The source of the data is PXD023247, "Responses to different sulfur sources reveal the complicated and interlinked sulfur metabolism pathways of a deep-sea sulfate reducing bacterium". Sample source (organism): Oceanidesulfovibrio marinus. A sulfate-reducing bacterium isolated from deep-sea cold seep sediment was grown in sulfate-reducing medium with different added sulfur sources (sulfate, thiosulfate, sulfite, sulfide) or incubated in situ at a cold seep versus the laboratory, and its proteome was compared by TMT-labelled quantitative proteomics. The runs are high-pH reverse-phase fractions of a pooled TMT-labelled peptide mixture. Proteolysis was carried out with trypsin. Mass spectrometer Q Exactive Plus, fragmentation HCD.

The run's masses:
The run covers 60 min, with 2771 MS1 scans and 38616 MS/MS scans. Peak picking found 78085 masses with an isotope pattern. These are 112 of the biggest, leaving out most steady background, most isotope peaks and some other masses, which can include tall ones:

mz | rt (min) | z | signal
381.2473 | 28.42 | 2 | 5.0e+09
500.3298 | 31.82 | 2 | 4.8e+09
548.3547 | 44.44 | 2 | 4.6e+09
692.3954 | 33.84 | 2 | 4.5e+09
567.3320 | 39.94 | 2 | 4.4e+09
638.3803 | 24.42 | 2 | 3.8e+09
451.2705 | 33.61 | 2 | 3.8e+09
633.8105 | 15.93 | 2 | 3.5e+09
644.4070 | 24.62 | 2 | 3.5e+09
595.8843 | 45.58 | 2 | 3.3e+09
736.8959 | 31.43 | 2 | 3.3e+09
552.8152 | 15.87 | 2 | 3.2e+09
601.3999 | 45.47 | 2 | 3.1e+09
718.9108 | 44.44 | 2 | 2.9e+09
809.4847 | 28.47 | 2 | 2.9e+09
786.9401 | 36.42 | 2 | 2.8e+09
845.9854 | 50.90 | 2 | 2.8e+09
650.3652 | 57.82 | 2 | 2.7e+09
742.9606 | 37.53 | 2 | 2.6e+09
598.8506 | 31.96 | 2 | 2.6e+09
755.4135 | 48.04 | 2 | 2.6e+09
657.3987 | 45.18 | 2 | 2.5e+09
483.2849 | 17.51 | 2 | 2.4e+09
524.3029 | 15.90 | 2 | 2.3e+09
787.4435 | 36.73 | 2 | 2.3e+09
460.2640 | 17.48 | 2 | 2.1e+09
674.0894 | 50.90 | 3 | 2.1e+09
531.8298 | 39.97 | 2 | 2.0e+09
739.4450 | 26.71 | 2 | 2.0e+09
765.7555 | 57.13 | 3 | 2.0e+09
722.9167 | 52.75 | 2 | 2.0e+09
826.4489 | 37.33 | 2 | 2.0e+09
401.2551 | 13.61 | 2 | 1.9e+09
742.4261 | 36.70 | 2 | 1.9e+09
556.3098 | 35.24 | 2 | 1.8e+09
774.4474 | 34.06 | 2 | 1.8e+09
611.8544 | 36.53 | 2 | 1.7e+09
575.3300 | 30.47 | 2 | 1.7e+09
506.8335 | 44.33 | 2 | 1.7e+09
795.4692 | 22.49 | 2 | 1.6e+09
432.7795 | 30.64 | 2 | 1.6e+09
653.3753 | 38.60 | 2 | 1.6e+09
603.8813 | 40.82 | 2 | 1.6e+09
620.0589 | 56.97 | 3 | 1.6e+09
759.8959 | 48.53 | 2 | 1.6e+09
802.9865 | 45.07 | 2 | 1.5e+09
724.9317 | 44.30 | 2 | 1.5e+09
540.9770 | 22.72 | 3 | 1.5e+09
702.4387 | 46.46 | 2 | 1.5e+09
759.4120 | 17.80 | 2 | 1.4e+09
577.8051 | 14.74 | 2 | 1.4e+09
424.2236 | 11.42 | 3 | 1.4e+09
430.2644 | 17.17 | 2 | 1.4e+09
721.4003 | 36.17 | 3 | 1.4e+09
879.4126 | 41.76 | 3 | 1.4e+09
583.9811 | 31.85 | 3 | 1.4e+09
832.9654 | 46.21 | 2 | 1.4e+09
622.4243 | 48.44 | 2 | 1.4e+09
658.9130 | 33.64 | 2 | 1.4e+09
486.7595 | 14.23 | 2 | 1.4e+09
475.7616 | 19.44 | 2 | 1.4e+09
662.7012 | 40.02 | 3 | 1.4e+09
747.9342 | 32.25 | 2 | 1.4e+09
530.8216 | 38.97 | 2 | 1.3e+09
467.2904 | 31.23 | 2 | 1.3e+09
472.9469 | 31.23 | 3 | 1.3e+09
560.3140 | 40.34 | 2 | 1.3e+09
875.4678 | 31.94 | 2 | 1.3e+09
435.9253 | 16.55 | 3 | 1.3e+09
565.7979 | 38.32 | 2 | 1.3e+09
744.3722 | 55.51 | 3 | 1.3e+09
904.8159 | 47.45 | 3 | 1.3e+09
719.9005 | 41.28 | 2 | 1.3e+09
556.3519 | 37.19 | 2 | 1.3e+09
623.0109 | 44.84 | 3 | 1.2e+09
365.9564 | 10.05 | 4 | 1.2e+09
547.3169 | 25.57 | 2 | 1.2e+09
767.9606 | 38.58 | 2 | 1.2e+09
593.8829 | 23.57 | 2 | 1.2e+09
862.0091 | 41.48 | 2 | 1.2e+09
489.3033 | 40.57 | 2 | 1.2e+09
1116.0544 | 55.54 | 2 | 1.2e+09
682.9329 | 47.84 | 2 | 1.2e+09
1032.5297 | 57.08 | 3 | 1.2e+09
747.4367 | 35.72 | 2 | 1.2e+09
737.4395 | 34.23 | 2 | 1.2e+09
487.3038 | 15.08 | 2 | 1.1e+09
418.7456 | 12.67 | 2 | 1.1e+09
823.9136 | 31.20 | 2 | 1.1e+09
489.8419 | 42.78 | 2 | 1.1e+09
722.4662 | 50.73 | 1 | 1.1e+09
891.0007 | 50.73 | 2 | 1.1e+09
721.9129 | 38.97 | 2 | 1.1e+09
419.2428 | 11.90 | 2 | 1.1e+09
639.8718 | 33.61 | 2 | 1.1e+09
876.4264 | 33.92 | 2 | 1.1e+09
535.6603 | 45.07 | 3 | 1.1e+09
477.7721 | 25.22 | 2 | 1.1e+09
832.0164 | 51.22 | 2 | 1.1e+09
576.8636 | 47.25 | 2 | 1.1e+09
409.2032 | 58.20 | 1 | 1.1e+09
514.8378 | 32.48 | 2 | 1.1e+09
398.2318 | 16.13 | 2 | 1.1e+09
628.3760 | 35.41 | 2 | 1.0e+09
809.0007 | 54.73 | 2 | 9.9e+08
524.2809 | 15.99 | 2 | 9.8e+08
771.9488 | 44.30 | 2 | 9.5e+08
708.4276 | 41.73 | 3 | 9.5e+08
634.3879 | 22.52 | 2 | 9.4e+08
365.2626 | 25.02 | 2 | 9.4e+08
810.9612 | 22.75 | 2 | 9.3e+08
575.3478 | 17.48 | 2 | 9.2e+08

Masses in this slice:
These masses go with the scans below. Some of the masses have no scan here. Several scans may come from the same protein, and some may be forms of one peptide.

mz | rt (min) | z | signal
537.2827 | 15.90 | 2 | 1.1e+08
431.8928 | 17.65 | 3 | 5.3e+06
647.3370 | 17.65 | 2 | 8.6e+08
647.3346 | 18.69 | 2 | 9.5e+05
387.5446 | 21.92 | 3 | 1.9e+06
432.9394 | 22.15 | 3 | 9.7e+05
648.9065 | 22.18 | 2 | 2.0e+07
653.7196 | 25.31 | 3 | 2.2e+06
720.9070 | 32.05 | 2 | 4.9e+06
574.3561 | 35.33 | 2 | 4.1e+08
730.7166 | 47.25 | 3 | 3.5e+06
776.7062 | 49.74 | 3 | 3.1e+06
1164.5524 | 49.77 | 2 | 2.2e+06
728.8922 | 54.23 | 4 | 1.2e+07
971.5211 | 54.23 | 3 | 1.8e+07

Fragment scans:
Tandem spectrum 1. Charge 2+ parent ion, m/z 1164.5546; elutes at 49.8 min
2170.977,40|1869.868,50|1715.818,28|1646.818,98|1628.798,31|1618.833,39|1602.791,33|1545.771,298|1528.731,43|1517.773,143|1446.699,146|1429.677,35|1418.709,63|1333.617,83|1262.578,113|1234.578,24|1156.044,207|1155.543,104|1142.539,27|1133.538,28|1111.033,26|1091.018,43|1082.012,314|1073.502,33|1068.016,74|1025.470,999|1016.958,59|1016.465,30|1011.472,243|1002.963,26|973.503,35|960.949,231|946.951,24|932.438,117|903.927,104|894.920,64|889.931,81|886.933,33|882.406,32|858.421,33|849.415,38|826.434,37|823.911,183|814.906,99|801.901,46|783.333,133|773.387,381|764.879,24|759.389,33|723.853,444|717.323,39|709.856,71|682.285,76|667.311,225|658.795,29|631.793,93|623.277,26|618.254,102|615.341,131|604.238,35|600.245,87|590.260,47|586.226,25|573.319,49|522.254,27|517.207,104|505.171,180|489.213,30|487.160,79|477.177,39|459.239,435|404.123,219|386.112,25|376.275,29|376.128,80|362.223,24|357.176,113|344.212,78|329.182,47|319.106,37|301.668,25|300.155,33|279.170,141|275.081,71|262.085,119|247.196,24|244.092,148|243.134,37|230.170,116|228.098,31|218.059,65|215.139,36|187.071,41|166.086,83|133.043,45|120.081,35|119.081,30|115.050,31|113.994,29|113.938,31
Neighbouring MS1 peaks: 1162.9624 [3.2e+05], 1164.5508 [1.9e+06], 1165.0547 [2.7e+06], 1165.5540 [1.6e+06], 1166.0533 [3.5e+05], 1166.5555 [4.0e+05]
Ranking:
1. (tmt)-NDRPNFC(cam)EALVTC(cam)GGELF [99%]
From: 2-oxoacid ferredoxin oxidoreductase (DQK91_21480, A0A6P1ZBS4)
What each peak is: 115.050 is int(GG) | 120.081 is imm F | 133.043 is imm C(cam) | 166.086 is y1 | 187.071 is int(GE) | 215.139 is int(EL-CO) | 218.059 is int(C(cam)G) | 230.170 is cleaved tag | 243.134 is int(EL) | 244.092 is int(GGE) | 262.085 is int(TC(cam)) | 275.081 is int(C(cam)GG) | 279.170 is y2 | 300.155 is int(GEL) | 319.106 is int(TC(cam)G) | 344.212 is b1 | 357.176 is int(GGEL) | 376.128 is int(TC(cam)GG) | 404.123 is int(C(cam)GGE) | 459.239 is b2 | 522.254 is y5 | 615.341 is b3 | 658.795 is b9-NH3 2+ | 667.311 is b9 2+ | 682.285 is y6 | 723.853 is b10 2+ | 764.879 is b11-NH3 2+ | 773.387 is b11 2+ | 783.333 is y7 | 814.906 is b12-H2O 2+ | 823.911 is b12 2+ | 826.434 is b5 | 882.406 is y8 | 894.920 is b13-H2O 2+ | 903.927 is b13 2+ | 932.438 is b14 2+ | 960.949 is b15 2+ | 973.503 is b6 | 1016.465 is b16-H2O 2+ | 1016.958 is b16-NH3 2+ | 1025.470 is b16 2+ | 1073.502 is b17-NH3 2+ | 1082.012 is b17 2+ | 1133.538 is b7 | 1155.543 is p-H2O 2+ | 1156.044 is p-NH3 2+ | 1234.578 is a8 | 1262.578 is b8 | 1333.617 is b9 | 1418.709 is a10 | 1429.677 is b10-NH3 | 1446.699 is b10 | 1517.773 is a11 | 1528.731 is b11-NH3 | 1545.771 is b11 | 1628.798 is b12-H2O | 1646.818 is b12 | 1869.868 is y16

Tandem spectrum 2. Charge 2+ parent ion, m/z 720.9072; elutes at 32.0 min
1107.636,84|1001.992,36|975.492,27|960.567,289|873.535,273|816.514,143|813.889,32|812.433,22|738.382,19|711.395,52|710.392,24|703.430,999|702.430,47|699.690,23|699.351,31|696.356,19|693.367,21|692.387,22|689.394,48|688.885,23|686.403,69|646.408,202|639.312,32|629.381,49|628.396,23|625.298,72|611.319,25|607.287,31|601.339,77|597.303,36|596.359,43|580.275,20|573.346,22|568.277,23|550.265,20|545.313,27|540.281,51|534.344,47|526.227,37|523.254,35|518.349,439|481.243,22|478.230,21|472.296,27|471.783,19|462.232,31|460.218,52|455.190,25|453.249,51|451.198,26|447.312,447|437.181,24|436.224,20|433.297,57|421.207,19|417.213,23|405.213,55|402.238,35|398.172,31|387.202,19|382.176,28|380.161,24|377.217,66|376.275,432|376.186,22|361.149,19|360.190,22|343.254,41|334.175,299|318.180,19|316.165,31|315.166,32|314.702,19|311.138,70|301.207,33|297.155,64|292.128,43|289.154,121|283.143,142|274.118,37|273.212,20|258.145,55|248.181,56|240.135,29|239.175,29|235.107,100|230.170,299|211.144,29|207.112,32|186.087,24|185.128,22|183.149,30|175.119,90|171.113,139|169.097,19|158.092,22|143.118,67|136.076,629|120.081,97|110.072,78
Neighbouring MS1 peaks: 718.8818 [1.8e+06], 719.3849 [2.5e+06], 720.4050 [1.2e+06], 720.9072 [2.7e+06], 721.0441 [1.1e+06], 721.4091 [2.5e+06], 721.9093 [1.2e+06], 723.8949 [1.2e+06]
Ranking:
1. VAYFSGIGQAAK(tmt) [99%]
From: 2-oxoacid ferredoxin oxidoreductase (DQK91_21480, A0A6P1ZBS4)
What each peak is: 120.081 is imm F | 136.076 is imm Y | 143.118 is a2 | 158.092 is int(GQ-CO) | 171.113 is b2 | 186.087 is int(GQ) | 207.112 is int(AY-CO) | 230.170 is cleaved tag | 235.107 is int(AY) | 240.135 is int(SGI-H2O) | 258.145 is int(SGI) | 274.118 is int(FSG-H2O) | 283.143 is int(YF-CO) | 292.128 is int(FSG) | 311.138 is int(YF) | 315.166 is int(SGIG) | 316.165 is b3-H2O | 334.175 is b3 | 376.275 is y1 | 380.161 is int(YFS-H2O) | 382.176 is int(AYF) | 398.172 is int(YFS) | 405.213 is int(FSGI) | 447.312 is y2 | 453.249 is a4 | 455.190 is int(YFSG) | 471.783 is y8-H2O 2+ | 481.243 is b4 | 518.349 is y3 | 540.281 is a5 | 545.313 is y9-H2O 2+ | 550.265 is b5-H2O | 568.277 is b5 | 597.303 is a6 | 607.287 is b6-H2O | 625.298 is b6 | 628.396 is y4-H2O | 629.381 is y4-NH3 | 646.408 is y4 | 686.403 is y5-NH3 | 703.430 is y5 | 738.382 is b7 | 816.514 is y6 | 873.535 is y7 | 960.567 is y8 | 1107.636 is y9

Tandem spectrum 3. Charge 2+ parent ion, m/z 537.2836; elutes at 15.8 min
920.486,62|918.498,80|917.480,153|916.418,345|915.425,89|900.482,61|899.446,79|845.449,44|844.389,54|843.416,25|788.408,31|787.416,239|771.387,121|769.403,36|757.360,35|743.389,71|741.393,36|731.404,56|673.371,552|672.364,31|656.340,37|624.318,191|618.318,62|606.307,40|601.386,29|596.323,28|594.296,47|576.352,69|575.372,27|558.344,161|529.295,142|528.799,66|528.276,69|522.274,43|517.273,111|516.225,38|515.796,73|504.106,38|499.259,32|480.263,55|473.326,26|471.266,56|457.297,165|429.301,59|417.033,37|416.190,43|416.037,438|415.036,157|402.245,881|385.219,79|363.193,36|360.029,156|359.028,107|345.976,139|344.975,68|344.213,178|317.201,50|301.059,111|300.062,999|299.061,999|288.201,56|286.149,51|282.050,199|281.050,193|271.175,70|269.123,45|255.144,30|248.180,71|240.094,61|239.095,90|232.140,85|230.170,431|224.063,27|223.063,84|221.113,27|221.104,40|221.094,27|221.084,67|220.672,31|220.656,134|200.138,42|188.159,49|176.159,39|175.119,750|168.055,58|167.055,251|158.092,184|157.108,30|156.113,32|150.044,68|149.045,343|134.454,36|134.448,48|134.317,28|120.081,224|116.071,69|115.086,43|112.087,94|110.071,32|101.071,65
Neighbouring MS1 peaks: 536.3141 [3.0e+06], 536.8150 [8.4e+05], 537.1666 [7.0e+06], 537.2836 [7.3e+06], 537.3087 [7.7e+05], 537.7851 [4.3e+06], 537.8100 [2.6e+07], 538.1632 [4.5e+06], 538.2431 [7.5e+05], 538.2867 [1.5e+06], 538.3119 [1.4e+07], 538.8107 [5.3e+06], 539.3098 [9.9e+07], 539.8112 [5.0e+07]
Ranking:
1. (tmt)-SYGSFQR [95%]
From: Hsp20/alpha crystallin family protein (DQK91_00595, A0A6P1ZPM8)
What each peak is: 101.071 is imm Q | 112.087 is imm R-NH3 | 120.081 is imm F | 157.108 is y1-H2O | 158.092 is y1-NH3 | 175.119 is y1 | 230.170 is cleaved tag | 286.149 is y2-NH3 | 317.201 is b1 | 480.263 is b2 | 528.276 is p-H2O 2+ | 594.296 is y5 | 596.323 is a4 | 606.307 is b4-H2O | 624.318 is b4 | 743.389 is a5 | 757.360 is y6 | 771.387 is b5 | 899.446 is b6

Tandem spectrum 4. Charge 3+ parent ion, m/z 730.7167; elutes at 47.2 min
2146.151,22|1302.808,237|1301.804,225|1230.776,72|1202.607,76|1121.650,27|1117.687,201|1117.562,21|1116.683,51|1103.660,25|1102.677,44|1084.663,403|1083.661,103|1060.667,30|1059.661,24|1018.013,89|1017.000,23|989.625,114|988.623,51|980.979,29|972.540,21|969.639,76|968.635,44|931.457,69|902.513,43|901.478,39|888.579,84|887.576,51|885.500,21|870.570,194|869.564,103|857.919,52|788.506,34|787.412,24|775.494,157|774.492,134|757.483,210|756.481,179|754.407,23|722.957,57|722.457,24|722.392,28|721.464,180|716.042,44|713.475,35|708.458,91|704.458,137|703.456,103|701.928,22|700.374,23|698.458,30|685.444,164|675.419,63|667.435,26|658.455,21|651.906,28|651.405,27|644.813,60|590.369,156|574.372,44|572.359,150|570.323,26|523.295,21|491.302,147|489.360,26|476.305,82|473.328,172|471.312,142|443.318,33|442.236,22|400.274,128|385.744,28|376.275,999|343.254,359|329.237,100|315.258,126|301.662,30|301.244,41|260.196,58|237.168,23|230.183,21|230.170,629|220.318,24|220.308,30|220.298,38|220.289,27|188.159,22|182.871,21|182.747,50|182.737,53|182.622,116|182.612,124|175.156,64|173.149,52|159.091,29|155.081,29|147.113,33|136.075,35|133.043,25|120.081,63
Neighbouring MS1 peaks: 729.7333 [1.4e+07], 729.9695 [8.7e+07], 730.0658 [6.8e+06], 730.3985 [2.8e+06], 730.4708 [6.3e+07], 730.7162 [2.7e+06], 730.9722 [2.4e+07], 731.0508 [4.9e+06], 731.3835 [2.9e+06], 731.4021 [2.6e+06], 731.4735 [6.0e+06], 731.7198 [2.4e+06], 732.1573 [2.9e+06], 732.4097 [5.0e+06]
Ranking: unknown
Several fragments fit a peptide of similar m/z: (tmt)-LGATLAIVDK(tmt) [z=2] - 376.275 is y1 | 400.274 is b2 | 471.312 is b3 | 491.302 is y2 | 572.359 is b4 | 590.369 is y3 | 685.444 is b5 | 703.456 is y4 | 756.481 is b6 | 774.492 is y5 | 869.564 is b7 | 887.576 is y6 | 968.635 is b8 | 988.623 is y7 | 1059.661 is y8 | 1083.661 is b9 | 1116.683 is y9

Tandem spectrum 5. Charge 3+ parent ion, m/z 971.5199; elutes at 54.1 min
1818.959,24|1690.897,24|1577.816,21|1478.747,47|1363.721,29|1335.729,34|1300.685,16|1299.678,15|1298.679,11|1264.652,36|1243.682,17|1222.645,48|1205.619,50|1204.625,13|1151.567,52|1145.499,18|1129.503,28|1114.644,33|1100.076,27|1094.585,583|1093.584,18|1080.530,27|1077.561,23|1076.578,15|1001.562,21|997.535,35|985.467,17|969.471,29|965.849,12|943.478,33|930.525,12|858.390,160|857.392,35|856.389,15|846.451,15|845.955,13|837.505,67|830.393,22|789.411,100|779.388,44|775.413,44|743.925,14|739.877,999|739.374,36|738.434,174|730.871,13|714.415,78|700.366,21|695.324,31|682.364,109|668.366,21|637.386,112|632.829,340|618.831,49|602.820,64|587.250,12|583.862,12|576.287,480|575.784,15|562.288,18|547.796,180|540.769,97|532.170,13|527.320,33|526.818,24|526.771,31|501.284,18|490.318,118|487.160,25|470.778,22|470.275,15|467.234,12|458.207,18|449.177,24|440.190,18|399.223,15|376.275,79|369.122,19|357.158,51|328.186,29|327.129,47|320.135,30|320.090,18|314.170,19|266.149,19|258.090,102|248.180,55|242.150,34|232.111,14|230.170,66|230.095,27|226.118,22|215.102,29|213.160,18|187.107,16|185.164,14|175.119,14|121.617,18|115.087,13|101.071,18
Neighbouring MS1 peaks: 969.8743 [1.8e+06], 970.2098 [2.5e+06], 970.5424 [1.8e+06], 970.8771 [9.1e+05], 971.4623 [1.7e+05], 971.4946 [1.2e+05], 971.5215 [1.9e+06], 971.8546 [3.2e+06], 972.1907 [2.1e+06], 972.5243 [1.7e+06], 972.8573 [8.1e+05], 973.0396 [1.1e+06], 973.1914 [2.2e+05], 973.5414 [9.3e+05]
Ranking:
1. (tmt)-Q(-nh3)AHETPGFALVDVLQPC(cam)VTFNK(tmt) [65%]
From: 2-oxoacid ferredoxin oxidoreductase (DQK91_21480, A0A6P1ZBS4), if the peptide is right
What each peak is: 101.071 is imm Q | 185.164 is int(LV-CO) | 187.107 is int(VD-CO) | 213.160 is int(LV) | 215.102 is int(VD) | 226.118 is int(QP) | 230.095 is int(PC(cam)-CO) | 230.170 is cleaved tag | 242.150 is int(LQ) | 258.090 is int(PC(cam)) | 266.149 is b3-H2O 2+ | 314.170 is int(VDV) | 328.186 is int(LVD) | 357.158 is int(PC(cam)V) | 376.275 is y1 | 399.223 is int(ALVD) | 458.207 is int(PC(cam)VT) | 467.234 is b7 2+ | 490.318 is y2 | 540.769 is b8 2+ | 547.796 is y7 2+ | 576.287 is b9 2+ | 602.820 is y8-H2O 2+ | 632.829 is b10 2+ | 637.386 is y3 | 668.366 is y9 2+ | 682.364 is b11 2+ | 730.871 is b12-H2O 2+ | 738.434 is y4 | 739.877 is b12 2+ | 775.413 is y11 2+ | 779.388 is b5 | 789.411 is b13 2+ | 837.505 is y5 | 845.955 is b14 2+ | 846.451 is b14 2+ M+1 | 965.849 is p-NH3 3+ | 997.535 is y6 | 1076.578 is y7-H2O | 1077.561 is y7-NH3 | 1080.530 is b8 | 1094.585 is y7 | 1151.567 is b9 | 1204.625 is y8-H2O | 1205.619 is y8-NH3 | 1222.645 is y8 | 1264.652 is b10 | 1335.729 is y9 | 1363.721 is b11 | 1478.747 is b12 | 1577.816 is b13 | 1690.897 is b14 | 1818.959 is b15

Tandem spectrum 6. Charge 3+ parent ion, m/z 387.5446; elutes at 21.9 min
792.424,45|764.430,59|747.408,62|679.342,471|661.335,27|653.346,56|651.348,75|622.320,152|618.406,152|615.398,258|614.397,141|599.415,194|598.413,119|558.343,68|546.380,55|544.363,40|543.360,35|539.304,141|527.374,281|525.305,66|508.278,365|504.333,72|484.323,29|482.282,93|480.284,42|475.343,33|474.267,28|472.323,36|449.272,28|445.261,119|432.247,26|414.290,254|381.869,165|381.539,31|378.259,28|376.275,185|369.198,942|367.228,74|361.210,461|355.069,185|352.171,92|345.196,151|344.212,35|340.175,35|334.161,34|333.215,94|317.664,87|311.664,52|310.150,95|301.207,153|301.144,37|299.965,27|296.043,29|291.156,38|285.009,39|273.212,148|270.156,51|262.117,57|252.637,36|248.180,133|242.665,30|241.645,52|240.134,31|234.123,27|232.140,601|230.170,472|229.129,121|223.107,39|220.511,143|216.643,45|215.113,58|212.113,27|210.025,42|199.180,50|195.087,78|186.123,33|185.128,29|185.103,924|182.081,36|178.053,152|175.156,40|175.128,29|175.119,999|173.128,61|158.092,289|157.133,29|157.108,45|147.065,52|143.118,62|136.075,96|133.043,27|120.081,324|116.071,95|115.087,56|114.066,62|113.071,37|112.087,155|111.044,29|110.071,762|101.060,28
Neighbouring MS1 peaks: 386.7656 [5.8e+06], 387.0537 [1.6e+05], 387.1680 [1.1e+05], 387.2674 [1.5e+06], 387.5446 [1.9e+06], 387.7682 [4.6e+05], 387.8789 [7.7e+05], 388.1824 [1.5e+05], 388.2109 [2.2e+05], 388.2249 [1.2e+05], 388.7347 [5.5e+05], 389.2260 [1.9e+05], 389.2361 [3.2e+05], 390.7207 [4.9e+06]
Ranking:
1. (tmt)-MFNGLHGR [99%]
From: 2-oxoacid ferredoxin oxidoreductase (DQK91_21480, A0A6P1ZBS4)
What each peak is: 110.071 is imm H | 112.087 is imm R-NH3 | 120.081 is imm F | 157.108 is y1-H2O | 158.092 is y1-NH3 | 175.119 is y1 | 185.103 is y3 2+ | 195.087 is int(HG) | 215.113 is y2-NH3 | 230.170 is cleaved tag | 232.140 is y2 | 234.123 is int(FN-CO) | 241.645 is y4 2+ | 262.117 is int(FN) | 270.156 is y5 2+ | 333.215 is a1 | 352.171 is y3-NH3 | 361.210 is b1 | 369.198 is y3 | 381.539 is p-H2O 3+ | 381.869 is p-NH3 3+ | 480.284 is a2 | 482.282 is y4 | 508.278 is b2 | 539.304 is y5 | 622.320 is b3 | 651.348 is a4 | 653.346 is y6 | 661.335 is b4-H2O | 679.342 is b4 | 764.430 is a5 | 792.424 is b5

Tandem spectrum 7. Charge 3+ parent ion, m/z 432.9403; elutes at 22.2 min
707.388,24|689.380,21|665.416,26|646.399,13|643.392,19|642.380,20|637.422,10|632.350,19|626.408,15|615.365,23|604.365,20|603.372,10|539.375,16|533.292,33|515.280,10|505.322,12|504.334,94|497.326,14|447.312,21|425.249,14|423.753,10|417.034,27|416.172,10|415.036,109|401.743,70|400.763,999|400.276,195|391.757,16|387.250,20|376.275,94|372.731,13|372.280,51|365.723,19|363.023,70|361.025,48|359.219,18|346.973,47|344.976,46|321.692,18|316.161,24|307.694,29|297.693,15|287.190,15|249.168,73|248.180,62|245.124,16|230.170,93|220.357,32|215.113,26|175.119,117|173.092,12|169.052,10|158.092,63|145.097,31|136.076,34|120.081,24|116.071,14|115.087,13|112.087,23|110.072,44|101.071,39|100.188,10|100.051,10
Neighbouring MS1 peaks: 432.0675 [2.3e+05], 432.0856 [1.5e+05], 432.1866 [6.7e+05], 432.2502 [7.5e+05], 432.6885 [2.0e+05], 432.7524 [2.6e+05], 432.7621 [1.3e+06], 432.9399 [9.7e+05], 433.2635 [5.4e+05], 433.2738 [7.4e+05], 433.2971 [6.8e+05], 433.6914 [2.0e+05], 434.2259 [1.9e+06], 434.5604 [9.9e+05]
Ranking:
1. (tmt)-GLPPAQGAK(tmt) [99%]
From: 2-oxoacid ferredoxin oxidoreductase (DQK91_21480, A0A6P1ZBS4)
What each peak is: 101.071 is imm Q | 230.170 is cleaved tag | 287.190 is b1 | 372.280 is a2 | 376.275 is y1 | 400.276 is b2 | 447.312 is y2 | 497.326 is b3 | 504.334 is y3 | 615.365 is y4-NH3 | 637.422 is a5 | 665.416 is b5

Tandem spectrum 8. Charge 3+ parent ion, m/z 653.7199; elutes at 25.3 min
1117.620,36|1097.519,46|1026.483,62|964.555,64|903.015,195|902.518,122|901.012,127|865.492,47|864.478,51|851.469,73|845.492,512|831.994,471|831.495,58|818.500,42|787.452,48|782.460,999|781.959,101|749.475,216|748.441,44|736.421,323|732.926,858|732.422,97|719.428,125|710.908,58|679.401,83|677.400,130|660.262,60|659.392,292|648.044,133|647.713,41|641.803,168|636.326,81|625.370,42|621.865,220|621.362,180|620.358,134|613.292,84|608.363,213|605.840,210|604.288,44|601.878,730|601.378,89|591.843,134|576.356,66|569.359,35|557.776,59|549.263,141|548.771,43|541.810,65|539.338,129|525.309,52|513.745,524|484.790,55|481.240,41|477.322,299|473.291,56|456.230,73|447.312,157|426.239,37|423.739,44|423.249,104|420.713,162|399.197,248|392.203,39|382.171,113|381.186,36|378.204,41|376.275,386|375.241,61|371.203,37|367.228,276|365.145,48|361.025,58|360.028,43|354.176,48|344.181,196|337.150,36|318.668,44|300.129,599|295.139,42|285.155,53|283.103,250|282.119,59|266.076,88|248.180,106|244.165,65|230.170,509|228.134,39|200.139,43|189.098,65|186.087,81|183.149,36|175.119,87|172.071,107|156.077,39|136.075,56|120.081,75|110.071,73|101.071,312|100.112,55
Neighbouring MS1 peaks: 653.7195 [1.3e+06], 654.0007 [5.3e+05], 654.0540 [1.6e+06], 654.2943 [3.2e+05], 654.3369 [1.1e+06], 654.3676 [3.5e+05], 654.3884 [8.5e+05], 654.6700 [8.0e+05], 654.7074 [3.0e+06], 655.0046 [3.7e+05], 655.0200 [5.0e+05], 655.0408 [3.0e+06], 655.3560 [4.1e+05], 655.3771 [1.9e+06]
Ranking:
1. (tmt)-VTRPVGENQPLYK(tmt) [50%]
From: Flagellar basal body P-ring formation protein FlgA (flgA, A0ABX6NLW0), if the peptide is right
What each peak is: 101.071 is imm Q | 136.075 is imm Y | 230.170 is cleaved tag | 375.241 is y4 2+ | 376.275 is y1 | 484.790 is b7 2+ | 539.338 is y2 | 541.810 is b8 2+ | 569.359 is b3-NH3 | 605.840 is b9 2+ | 647.713 is p-H2O 3+ | 648.044 is p-NH3 3+ | 710.908 is b11 2+ | 749.475 is y4
Probable second peptide in the scan: (tmt)-HPGDFGADAQGAMTK(tmt) [z=3] - 477.322 is y2 | 608.363 is y3 | 636.326 is b4 | 679.401 is y4 | 736.421 is y5 | 864.478 is y6 | 1026.483 is b8 | 1097.519 is b9

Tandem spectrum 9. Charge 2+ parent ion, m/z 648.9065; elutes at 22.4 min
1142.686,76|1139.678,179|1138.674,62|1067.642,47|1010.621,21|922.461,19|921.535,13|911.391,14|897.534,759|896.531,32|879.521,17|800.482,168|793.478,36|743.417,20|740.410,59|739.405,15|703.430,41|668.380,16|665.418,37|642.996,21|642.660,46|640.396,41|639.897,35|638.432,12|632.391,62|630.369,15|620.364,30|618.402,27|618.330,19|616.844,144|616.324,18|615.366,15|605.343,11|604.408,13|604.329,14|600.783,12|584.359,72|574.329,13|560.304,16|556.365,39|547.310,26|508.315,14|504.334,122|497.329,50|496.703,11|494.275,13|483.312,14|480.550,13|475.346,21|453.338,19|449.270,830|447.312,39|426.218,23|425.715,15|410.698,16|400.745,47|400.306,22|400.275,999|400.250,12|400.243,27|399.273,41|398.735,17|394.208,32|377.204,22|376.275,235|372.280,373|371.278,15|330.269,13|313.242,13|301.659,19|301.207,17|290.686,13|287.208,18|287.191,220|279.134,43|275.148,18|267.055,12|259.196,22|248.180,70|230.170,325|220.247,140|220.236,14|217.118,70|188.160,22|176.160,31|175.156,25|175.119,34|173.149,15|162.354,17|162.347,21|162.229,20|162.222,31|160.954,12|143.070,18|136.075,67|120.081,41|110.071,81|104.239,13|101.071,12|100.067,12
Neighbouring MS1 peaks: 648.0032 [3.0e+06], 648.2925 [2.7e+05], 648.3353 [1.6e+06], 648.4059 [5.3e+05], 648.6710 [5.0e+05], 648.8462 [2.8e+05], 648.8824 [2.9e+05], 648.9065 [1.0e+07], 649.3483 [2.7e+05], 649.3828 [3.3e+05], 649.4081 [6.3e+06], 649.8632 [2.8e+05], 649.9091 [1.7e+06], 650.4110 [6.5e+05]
The same neutral mass as scan 7, at another charge and at about the same time. Shared peaks include scan 7's b1, b2, b3, b5, y1, y2 and y3.
Ranking:
1. (tmt)-GLPPAQGAK(tmt) [99%]
From: 2-oxoacid ferredoxin oxidoreductase (DQK91_21480, A0A6P1ZBS4)
What each peak is: 101.071 is imm Q | 230.170 is cleaved tag | 259.196 is a1 | 287.191 is b1 | 372.280 is a2 | 376.275 is y1 | 394.208 is int(PPAQ) | 400.275 is b2 | 400.745 is y6 2+ | 447.312 is y2 | 449.270 is y7 2+ | 497.329 is b3 | 504.334 is y3 | 615.366 is y4-NH3 | 632.391 is y4 | 639.897 is p-H2O 2+ | 640.396 is p-NH3 2+ | 665.418 is b5 | 703.430 is y5 | 793.478 is b6 | 800.482 is y6 | 897.534 is y7 | 921.535 is b8 | 1010.621 is y8

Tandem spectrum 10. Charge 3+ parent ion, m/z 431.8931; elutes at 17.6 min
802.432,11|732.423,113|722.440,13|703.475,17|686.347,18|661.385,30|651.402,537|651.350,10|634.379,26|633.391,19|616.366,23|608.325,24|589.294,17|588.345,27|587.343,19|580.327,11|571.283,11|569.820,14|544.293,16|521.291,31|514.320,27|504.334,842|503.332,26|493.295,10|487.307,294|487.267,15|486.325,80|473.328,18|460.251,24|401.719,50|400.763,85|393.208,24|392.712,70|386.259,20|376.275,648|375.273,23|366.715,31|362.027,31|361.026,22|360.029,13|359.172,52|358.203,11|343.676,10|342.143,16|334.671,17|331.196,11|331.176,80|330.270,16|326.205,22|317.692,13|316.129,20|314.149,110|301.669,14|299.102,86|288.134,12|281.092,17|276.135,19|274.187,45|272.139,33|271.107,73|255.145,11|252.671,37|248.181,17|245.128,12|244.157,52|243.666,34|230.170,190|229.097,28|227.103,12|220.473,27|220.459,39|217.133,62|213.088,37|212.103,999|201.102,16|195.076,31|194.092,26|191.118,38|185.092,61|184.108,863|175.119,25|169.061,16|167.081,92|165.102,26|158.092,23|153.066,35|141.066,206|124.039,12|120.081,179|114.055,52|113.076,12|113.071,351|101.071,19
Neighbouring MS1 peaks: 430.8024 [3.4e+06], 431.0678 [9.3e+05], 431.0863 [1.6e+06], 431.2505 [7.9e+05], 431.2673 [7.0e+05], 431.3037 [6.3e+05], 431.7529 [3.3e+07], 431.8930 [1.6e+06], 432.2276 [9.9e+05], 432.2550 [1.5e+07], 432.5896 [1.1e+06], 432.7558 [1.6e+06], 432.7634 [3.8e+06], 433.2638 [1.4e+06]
Ranking:
1. (tmt)-GSFSPETSPR [90%]
From: Hsp20/alpha crystallin family protein (DQK91_00595, A0A6P1ZPM8)
What each peak is: 120.081 is imm F | 158.092 is y1-NH3 | 175.119 is y1 | 230.170 is cleaved tag | 255.145 is y2-NH3 | 334.671 is y6-H2O 2+ | 343.676 is y6 2+ | 460.251 is y4 | 493.295 is a3 | 521.291 is b3 | 571.283 is y5-H2O | 580.327 is a4 | 589.294 is y5 | 608.325 is b4 | 686.347 is y6

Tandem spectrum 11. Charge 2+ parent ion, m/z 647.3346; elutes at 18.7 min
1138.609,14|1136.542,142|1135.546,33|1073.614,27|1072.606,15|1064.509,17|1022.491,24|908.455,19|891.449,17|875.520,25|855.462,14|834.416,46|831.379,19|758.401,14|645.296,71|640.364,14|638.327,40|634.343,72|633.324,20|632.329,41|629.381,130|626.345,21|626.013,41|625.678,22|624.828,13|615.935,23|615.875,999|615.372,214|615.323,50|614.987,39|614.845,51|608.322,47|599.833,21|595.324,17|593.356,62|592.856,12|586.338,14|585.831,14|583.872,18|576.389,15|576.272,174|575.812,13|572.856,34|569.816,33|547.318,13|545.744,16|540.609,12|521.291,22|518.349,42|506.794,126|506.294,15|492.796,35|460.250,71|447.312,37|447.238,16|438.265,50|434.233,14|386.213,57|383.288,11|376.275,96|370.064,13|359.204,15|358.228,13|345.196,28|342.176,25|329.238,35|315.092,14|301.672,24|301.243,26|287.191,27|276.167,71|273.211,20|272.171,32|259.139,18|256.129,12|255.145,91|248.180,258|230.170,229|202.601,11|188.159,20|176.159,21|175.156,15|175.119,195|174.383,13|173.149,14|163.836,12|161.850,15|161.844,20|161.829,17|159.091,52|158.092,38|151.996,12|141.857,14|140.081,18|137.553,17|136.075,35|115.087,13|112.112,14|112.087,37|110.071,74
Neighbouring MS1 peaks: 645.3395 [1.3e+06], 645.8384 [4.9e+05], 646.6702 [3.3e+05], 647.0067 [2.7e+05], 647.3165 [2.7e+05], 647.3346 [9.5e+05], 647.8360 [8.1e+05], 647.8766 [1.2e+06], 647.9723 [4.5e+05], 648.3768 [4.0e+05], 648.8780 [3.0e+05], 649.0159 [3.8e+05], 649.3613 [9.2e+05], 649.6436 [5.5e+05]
The same neutral mass as scan 10, at another charge. Shared peaks include that scan's b3, b4, y1 and y4.
Ranking:
1. (tmt)-GSFSPETSPR [90%]
From: Hsp20/alpha crystallin family protein (DQK91_00595, A0A6P1ZPM8)
What each peak is: 112.087 is imm R-NH3 | 158.092 is y1-NH3 | 175.119 is y1 | 230.170 is cleaved tag | 255.145 is y2-NH3 | 272.171 is y2 | 287.191 is b1 | 342.176 is y3-NH3 | 359.204 is y3 | 460.250 is y4 | 521.291 is b3 | 608.322 is b4 | 638.327 is p-H2O 2+ | 834.416 is b6 | 1022.491 is b8

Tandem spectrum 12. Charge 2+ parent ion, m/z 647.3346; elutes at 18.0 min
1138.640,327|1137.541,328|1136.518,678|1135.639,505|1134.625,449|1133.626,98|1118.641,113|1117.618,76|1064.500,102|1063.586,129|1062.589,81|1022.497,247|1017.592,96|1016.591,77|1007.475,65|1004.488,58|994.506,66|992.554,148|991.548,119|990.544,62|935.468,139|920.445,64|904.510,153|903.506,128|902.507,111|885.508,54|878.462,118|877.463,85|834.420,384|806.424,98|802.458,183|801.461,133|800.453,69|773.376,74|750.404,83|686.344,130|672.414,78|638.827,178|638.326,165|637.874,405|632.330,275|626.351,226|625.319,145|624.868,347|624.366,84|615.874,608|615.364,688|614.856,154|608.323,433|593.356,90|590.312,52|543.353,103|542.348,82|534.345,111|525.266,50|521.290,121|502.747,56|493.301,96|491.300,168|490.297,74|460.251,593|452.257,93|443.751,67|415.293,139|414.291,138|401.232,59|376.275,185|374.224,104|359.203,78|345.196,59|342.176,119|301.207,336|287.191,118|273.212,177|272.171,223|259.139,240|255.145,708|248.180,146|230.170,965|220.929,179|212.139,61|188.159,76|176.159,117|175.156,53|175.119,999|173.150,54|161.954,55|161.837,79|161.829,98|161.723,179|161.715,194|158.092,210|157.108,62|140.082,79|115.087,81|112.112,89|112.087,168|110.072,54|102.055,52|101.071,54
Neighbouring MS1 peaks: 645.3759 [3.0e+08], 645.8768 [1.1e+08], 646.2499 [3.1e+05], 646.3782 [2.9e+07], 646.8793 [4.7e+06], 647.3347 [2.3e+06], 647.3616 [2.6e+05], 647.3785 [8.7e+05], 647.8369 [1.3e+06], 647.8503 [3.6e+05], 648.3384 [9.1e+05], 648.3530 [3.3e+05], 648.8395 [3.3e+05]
The same precursor as scan 11. The peaks in common include that scan's b3, b4, b6, b8, y1, y2, y3 and y4.
Ranking:
1. (tmt)-GSFSPETSPR [99%]
From: Hsp20/alpha crystallin family protein (DQK91_00595, A0A6P1ZPM8)
What each peak is: 102.055 is imm E | 112.087 is imm R-NH3 | 157.108 is y1-H2O | 158.092 is y1-NH3 | 175.119 is y1 | 230.170 is cleaved tag | 255.145 is y2-NH3 | 272.171 is y2 | 287.191 is b1 | 342.176 is y3-NH3 | 359.203 is y3 | 374.224 is b2 | 460.251 is y4 | 493.301 is a3 | 521.290 is b3 | 590.312 is b4-H2O | 608.323 is b4 | 638.326 is p-H2O 2+ | 638.827 is p-NH3 2+ | 686.344 is y6 | 773.376 is y7 | 806.424 is a6 | 834.420 is b6 | 920.445 is y8 | 935.468 is b7 | 994.506 is a8 | 1004.488 is b8-H2O | 1007.475 is y9 | 1022.497 is b8

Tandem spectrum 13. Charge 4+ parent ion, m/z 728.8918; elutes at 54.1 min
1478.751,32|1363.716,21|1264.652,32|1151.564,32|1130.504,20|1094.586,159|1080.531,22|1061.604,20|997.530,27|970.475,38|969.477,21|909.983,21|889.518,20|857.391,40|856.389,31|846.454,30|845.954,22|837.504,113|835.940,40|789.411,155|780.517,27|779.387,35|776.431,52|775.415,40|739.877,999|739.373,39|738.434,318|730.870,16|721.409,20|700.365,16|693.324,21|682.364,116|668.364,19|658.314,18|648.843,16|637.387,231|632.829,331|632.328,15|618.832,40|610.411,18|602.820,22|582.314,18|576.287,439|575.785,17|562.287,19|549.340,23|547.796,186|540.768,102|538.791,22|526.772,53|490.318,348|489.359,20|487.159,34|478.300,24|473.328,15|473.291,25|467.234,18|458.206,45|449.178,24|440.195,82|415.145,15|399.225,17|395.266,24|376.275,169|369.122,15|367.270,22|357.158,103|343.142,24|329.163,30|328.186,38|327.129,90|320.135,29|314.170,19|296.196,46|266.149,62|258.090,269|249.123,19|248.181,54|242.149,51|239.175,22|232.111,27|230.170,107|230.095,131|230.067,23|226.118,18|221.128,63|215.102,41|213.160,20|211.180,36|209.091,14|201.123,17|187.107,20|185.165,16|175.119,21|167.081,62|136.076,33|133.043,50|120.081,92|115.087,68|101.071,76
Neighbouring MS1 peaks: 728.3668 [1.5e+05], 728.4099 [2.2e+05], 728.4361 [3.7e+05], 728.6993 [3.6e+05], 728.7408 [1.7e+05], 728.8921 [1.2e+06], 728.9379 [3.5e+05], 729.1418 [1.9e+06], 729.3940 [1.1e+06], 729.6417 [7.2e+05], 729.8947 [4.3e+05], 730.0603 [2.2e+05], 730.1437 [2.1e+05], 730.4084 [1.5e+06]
Ranking:
1. (tmt)-Q(-nh3)AHETPGFALVDVLQPC(cam)VTFNK(tmt) [65%]
From: 2-oxoacid ferredoxin oxidoreductase (DQK91_21480, A0A6P1ZBS4), if the peptide is right
What each peak is: 101.071 is imm Q | 120.081 is imm F | 133.043 is imm C(cam) | 185.165 is int(LV-CO) | 187.107 is int(VD-CO) | 201.123 is int(VT) | 213.160 is int(LV) | 215.102 is int(VD) | 221.128 is int(TF-CO) | 226.118 is int(QP) | 230.095 is int(PC(cam)-CO) | 230.170 is cleaved tag | 242.149 is int(LQ) | 249.123 is int(TF) | 258.090 is int(PC(cam)) | 266.149 is b3-H2O 2+ | 314.170 is int(VDV) | 328.186 is int(LVD) | 357.158 is int(PC(cam)V) | 376.275 is y1 | 399.225 is int(ALVD) | 458.206 is int(PC(cam)VT) | 467.234 is b7 2+ | 473.291 is y2-NH3 | 490.318 is y2 | 538.791 is y7-H2O 2+ | 540.768 is b8 2+ | 547.796 is y7 2+ | 576.287 is b9 2+ | 602.820 is y8-H2O 2+ | 632.829 is b10 2+ | 637.387 is y3 | 668.364 is y9 2+ | 682.364 is b11 2+ | 721.409 is y4-NH3 | 730.870 is b12-H2O 2+ | 738.434 is y4 | 739.877 is b12 2+ | 775.415 is y11 2+ | 779.387 is b5 | 789.411 is b13 2+ | 837.504 is y5 | 845.954 is b14 2+ | 846.454 is b14 2+ M+1 | 909.983 is b15 2+ | 997.530 is y6 | 1080.531 is b8 | 1094.586 is y7 | 1151.564 is b9 | 1264.652 is b10 | 1363.716 is b11 | 1478.751 is b12

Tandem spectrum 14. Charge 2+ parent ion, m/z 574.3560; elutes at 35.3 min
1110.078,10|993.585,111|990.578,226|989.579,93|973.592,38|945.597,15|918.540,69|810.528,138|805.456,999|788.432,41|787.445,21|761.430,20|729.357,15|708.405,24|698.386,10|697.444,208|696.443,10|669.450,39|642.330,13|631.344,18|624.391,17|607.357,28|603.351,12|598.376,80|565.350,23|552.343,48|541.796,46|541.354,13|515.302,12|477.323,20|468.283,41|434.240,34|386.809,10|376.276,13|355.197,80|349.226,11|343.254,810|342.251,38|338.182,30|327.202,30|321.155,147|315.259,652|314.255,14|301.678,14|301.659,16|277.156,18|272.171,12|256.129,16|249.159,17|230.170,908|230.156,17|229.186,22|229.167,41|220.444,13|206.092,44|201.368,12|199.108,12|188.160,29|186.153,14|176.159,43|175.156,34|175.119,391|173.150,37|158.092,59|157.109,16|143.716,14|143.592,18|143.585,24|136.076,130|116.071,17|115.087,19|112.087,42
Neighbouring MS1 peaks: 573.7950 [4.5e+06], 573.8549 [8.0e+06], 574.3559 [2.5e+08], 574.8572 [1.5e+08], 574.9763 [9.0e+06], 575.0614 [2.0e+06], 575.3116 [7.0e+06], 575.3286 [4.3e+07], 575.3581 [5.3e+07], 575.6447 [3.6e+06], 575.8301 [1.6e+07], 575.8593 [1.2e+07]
Ranking:
1. (tmt)-IPTGVIYR [99%]
From: 2-oxoacid ferredoxin oxidoreductase (DQK91_21480, A0A6P1ZBS4)
What each peak is: 112.087 is imm R-NH3 | 136.076 is imm Y | 157.109 is y1-H2O | 158.092 is y1-NH3 | 175.119 is y1 | 199.108 is int(PT) | 230.170 is cleaved tag | 249.159 is int(IY-CO) | 256.129 is int(PTG) | 277.156 is int(IY) | 315.259 is a1 | 321.155 is y2-NH3 | 338.182 is y2 | 343.254 is b1 | 355.197 is int(PTGV) | 434.240 is y3-NH3 | 468.283 is int(PTGVI) | 541.354 is b3 | 565.350 is p-H2O 2+ | 598.376 is b4 | 607.357 is y5 | 631.344 is int(PTGVIY) | 669.450 is a5 | 697.444 is b5 | 708.405 is y6 | 787.445 is y7-H2O | 788.432 is y7-NH3 | 805.456 is y7 | 810.528 is b6 | 945.597 is a7 | 973.592 is b7

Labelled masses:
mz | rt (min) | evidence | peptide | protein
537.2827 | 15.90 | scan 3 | (tmt)-SYGSFQR | Hsp20/alpha crystallin family protein (A0A6P1ZPM8)
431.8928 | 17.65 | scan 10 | (tmt)-GSFSPETSPR | Hsp20/alpha crystallin family protein (A0A6P1ZPM8)
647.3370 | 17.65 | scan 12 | (tmt)-GSFSPETSPR | Hsp20/alpha crystallin family protein (A0A6P1ZPM8)
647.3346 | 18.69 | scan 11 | (tmt)-GSFSPETSPR | Hsp20/alpha crystallin family protein (A0A6P1ZPM8)
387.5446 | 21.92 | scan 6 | (tmt)-MFNGLHGR | 2-oxoacid ferredoxin oxidoreductase (A0A6P1ZBS4)
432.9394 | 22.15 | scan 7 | (tmt)-GLPPAQGAK(tmt) | 2-oxoacid ferredoxin oxidoreductase (A0A6P1ZBS4)
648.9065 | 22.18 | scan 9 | (tmt)-GLPPAQGAK(tmt) | 2-oxoacid ferredoxin oxidoreductase (A0A6P1ZBS4)
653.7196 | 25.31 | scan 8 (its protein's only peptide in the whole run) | (tmt)-VTRPVGENQPLYK(tmt) (only a guess) | flgA, if the peptide is right (rests on one peptide)
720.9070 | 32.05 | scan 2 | VAYFSGIGQAAK(tmt) | 2-oxoacid ferredoxin oxidoreductase (A0A6P1ZBS4)
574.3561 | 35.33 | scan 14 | (tmt)-IPTGVIYR | 2-oxoacid ferredoxin oxidoreductase (A0A6P1ZBS4)
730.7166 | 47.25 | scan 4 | not assigned | -
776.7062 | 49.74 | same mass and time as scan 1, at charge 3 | (tmt)-NDRPNFC(cam)EALVTC(cam)GGELF | 2-oxoacid ferredoxin oxidoreductase (A0A6P1ZBS4)
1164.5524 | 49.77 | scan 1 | (tmt)-NDRPNFC(cam)EALVTC(cam)GGELF | 2-oxoacid ferredoxin oxidoreductase (A0A6P1ZBS4)
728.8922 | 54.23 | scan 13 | (tmt)-Q(-nh3)AHETPGFALVDVLQPC(cam)VTFNK(tmt) (uncertain) | 2-oxoacid ferredoxin oxidoreductase (A0A6P1ZBS4), if the peptide is right
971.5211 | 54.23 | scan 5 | (tmt)-Q(-nh3)AHETPGFALVDVLQPC(cam)VTFNK(tmt) (uncertain) | 2-oxoacid ferredoxin oxidoreductase (A0A6P1ZBS4), if the peptide is right

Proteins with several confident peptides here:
- Scans 1, 2, 6, 7, 9 and 14: 5 peptides of 2-oxoacid ferredoxin oxidoreductase (DQK91_21480, A0A6P1ZBS4). These scans cover residues 41-52, 61-77 and 240-265 of its 282 residues. Scans 5 and 13 may belong here too.
- Scans 3, 10, 11 and 12: 2 peptides of Hsp20/alpha crystallin family protein (DQK91_00595, A0A6P1ZPM8). These scans cover residues 32-41 and 103-109 of its 150 residues.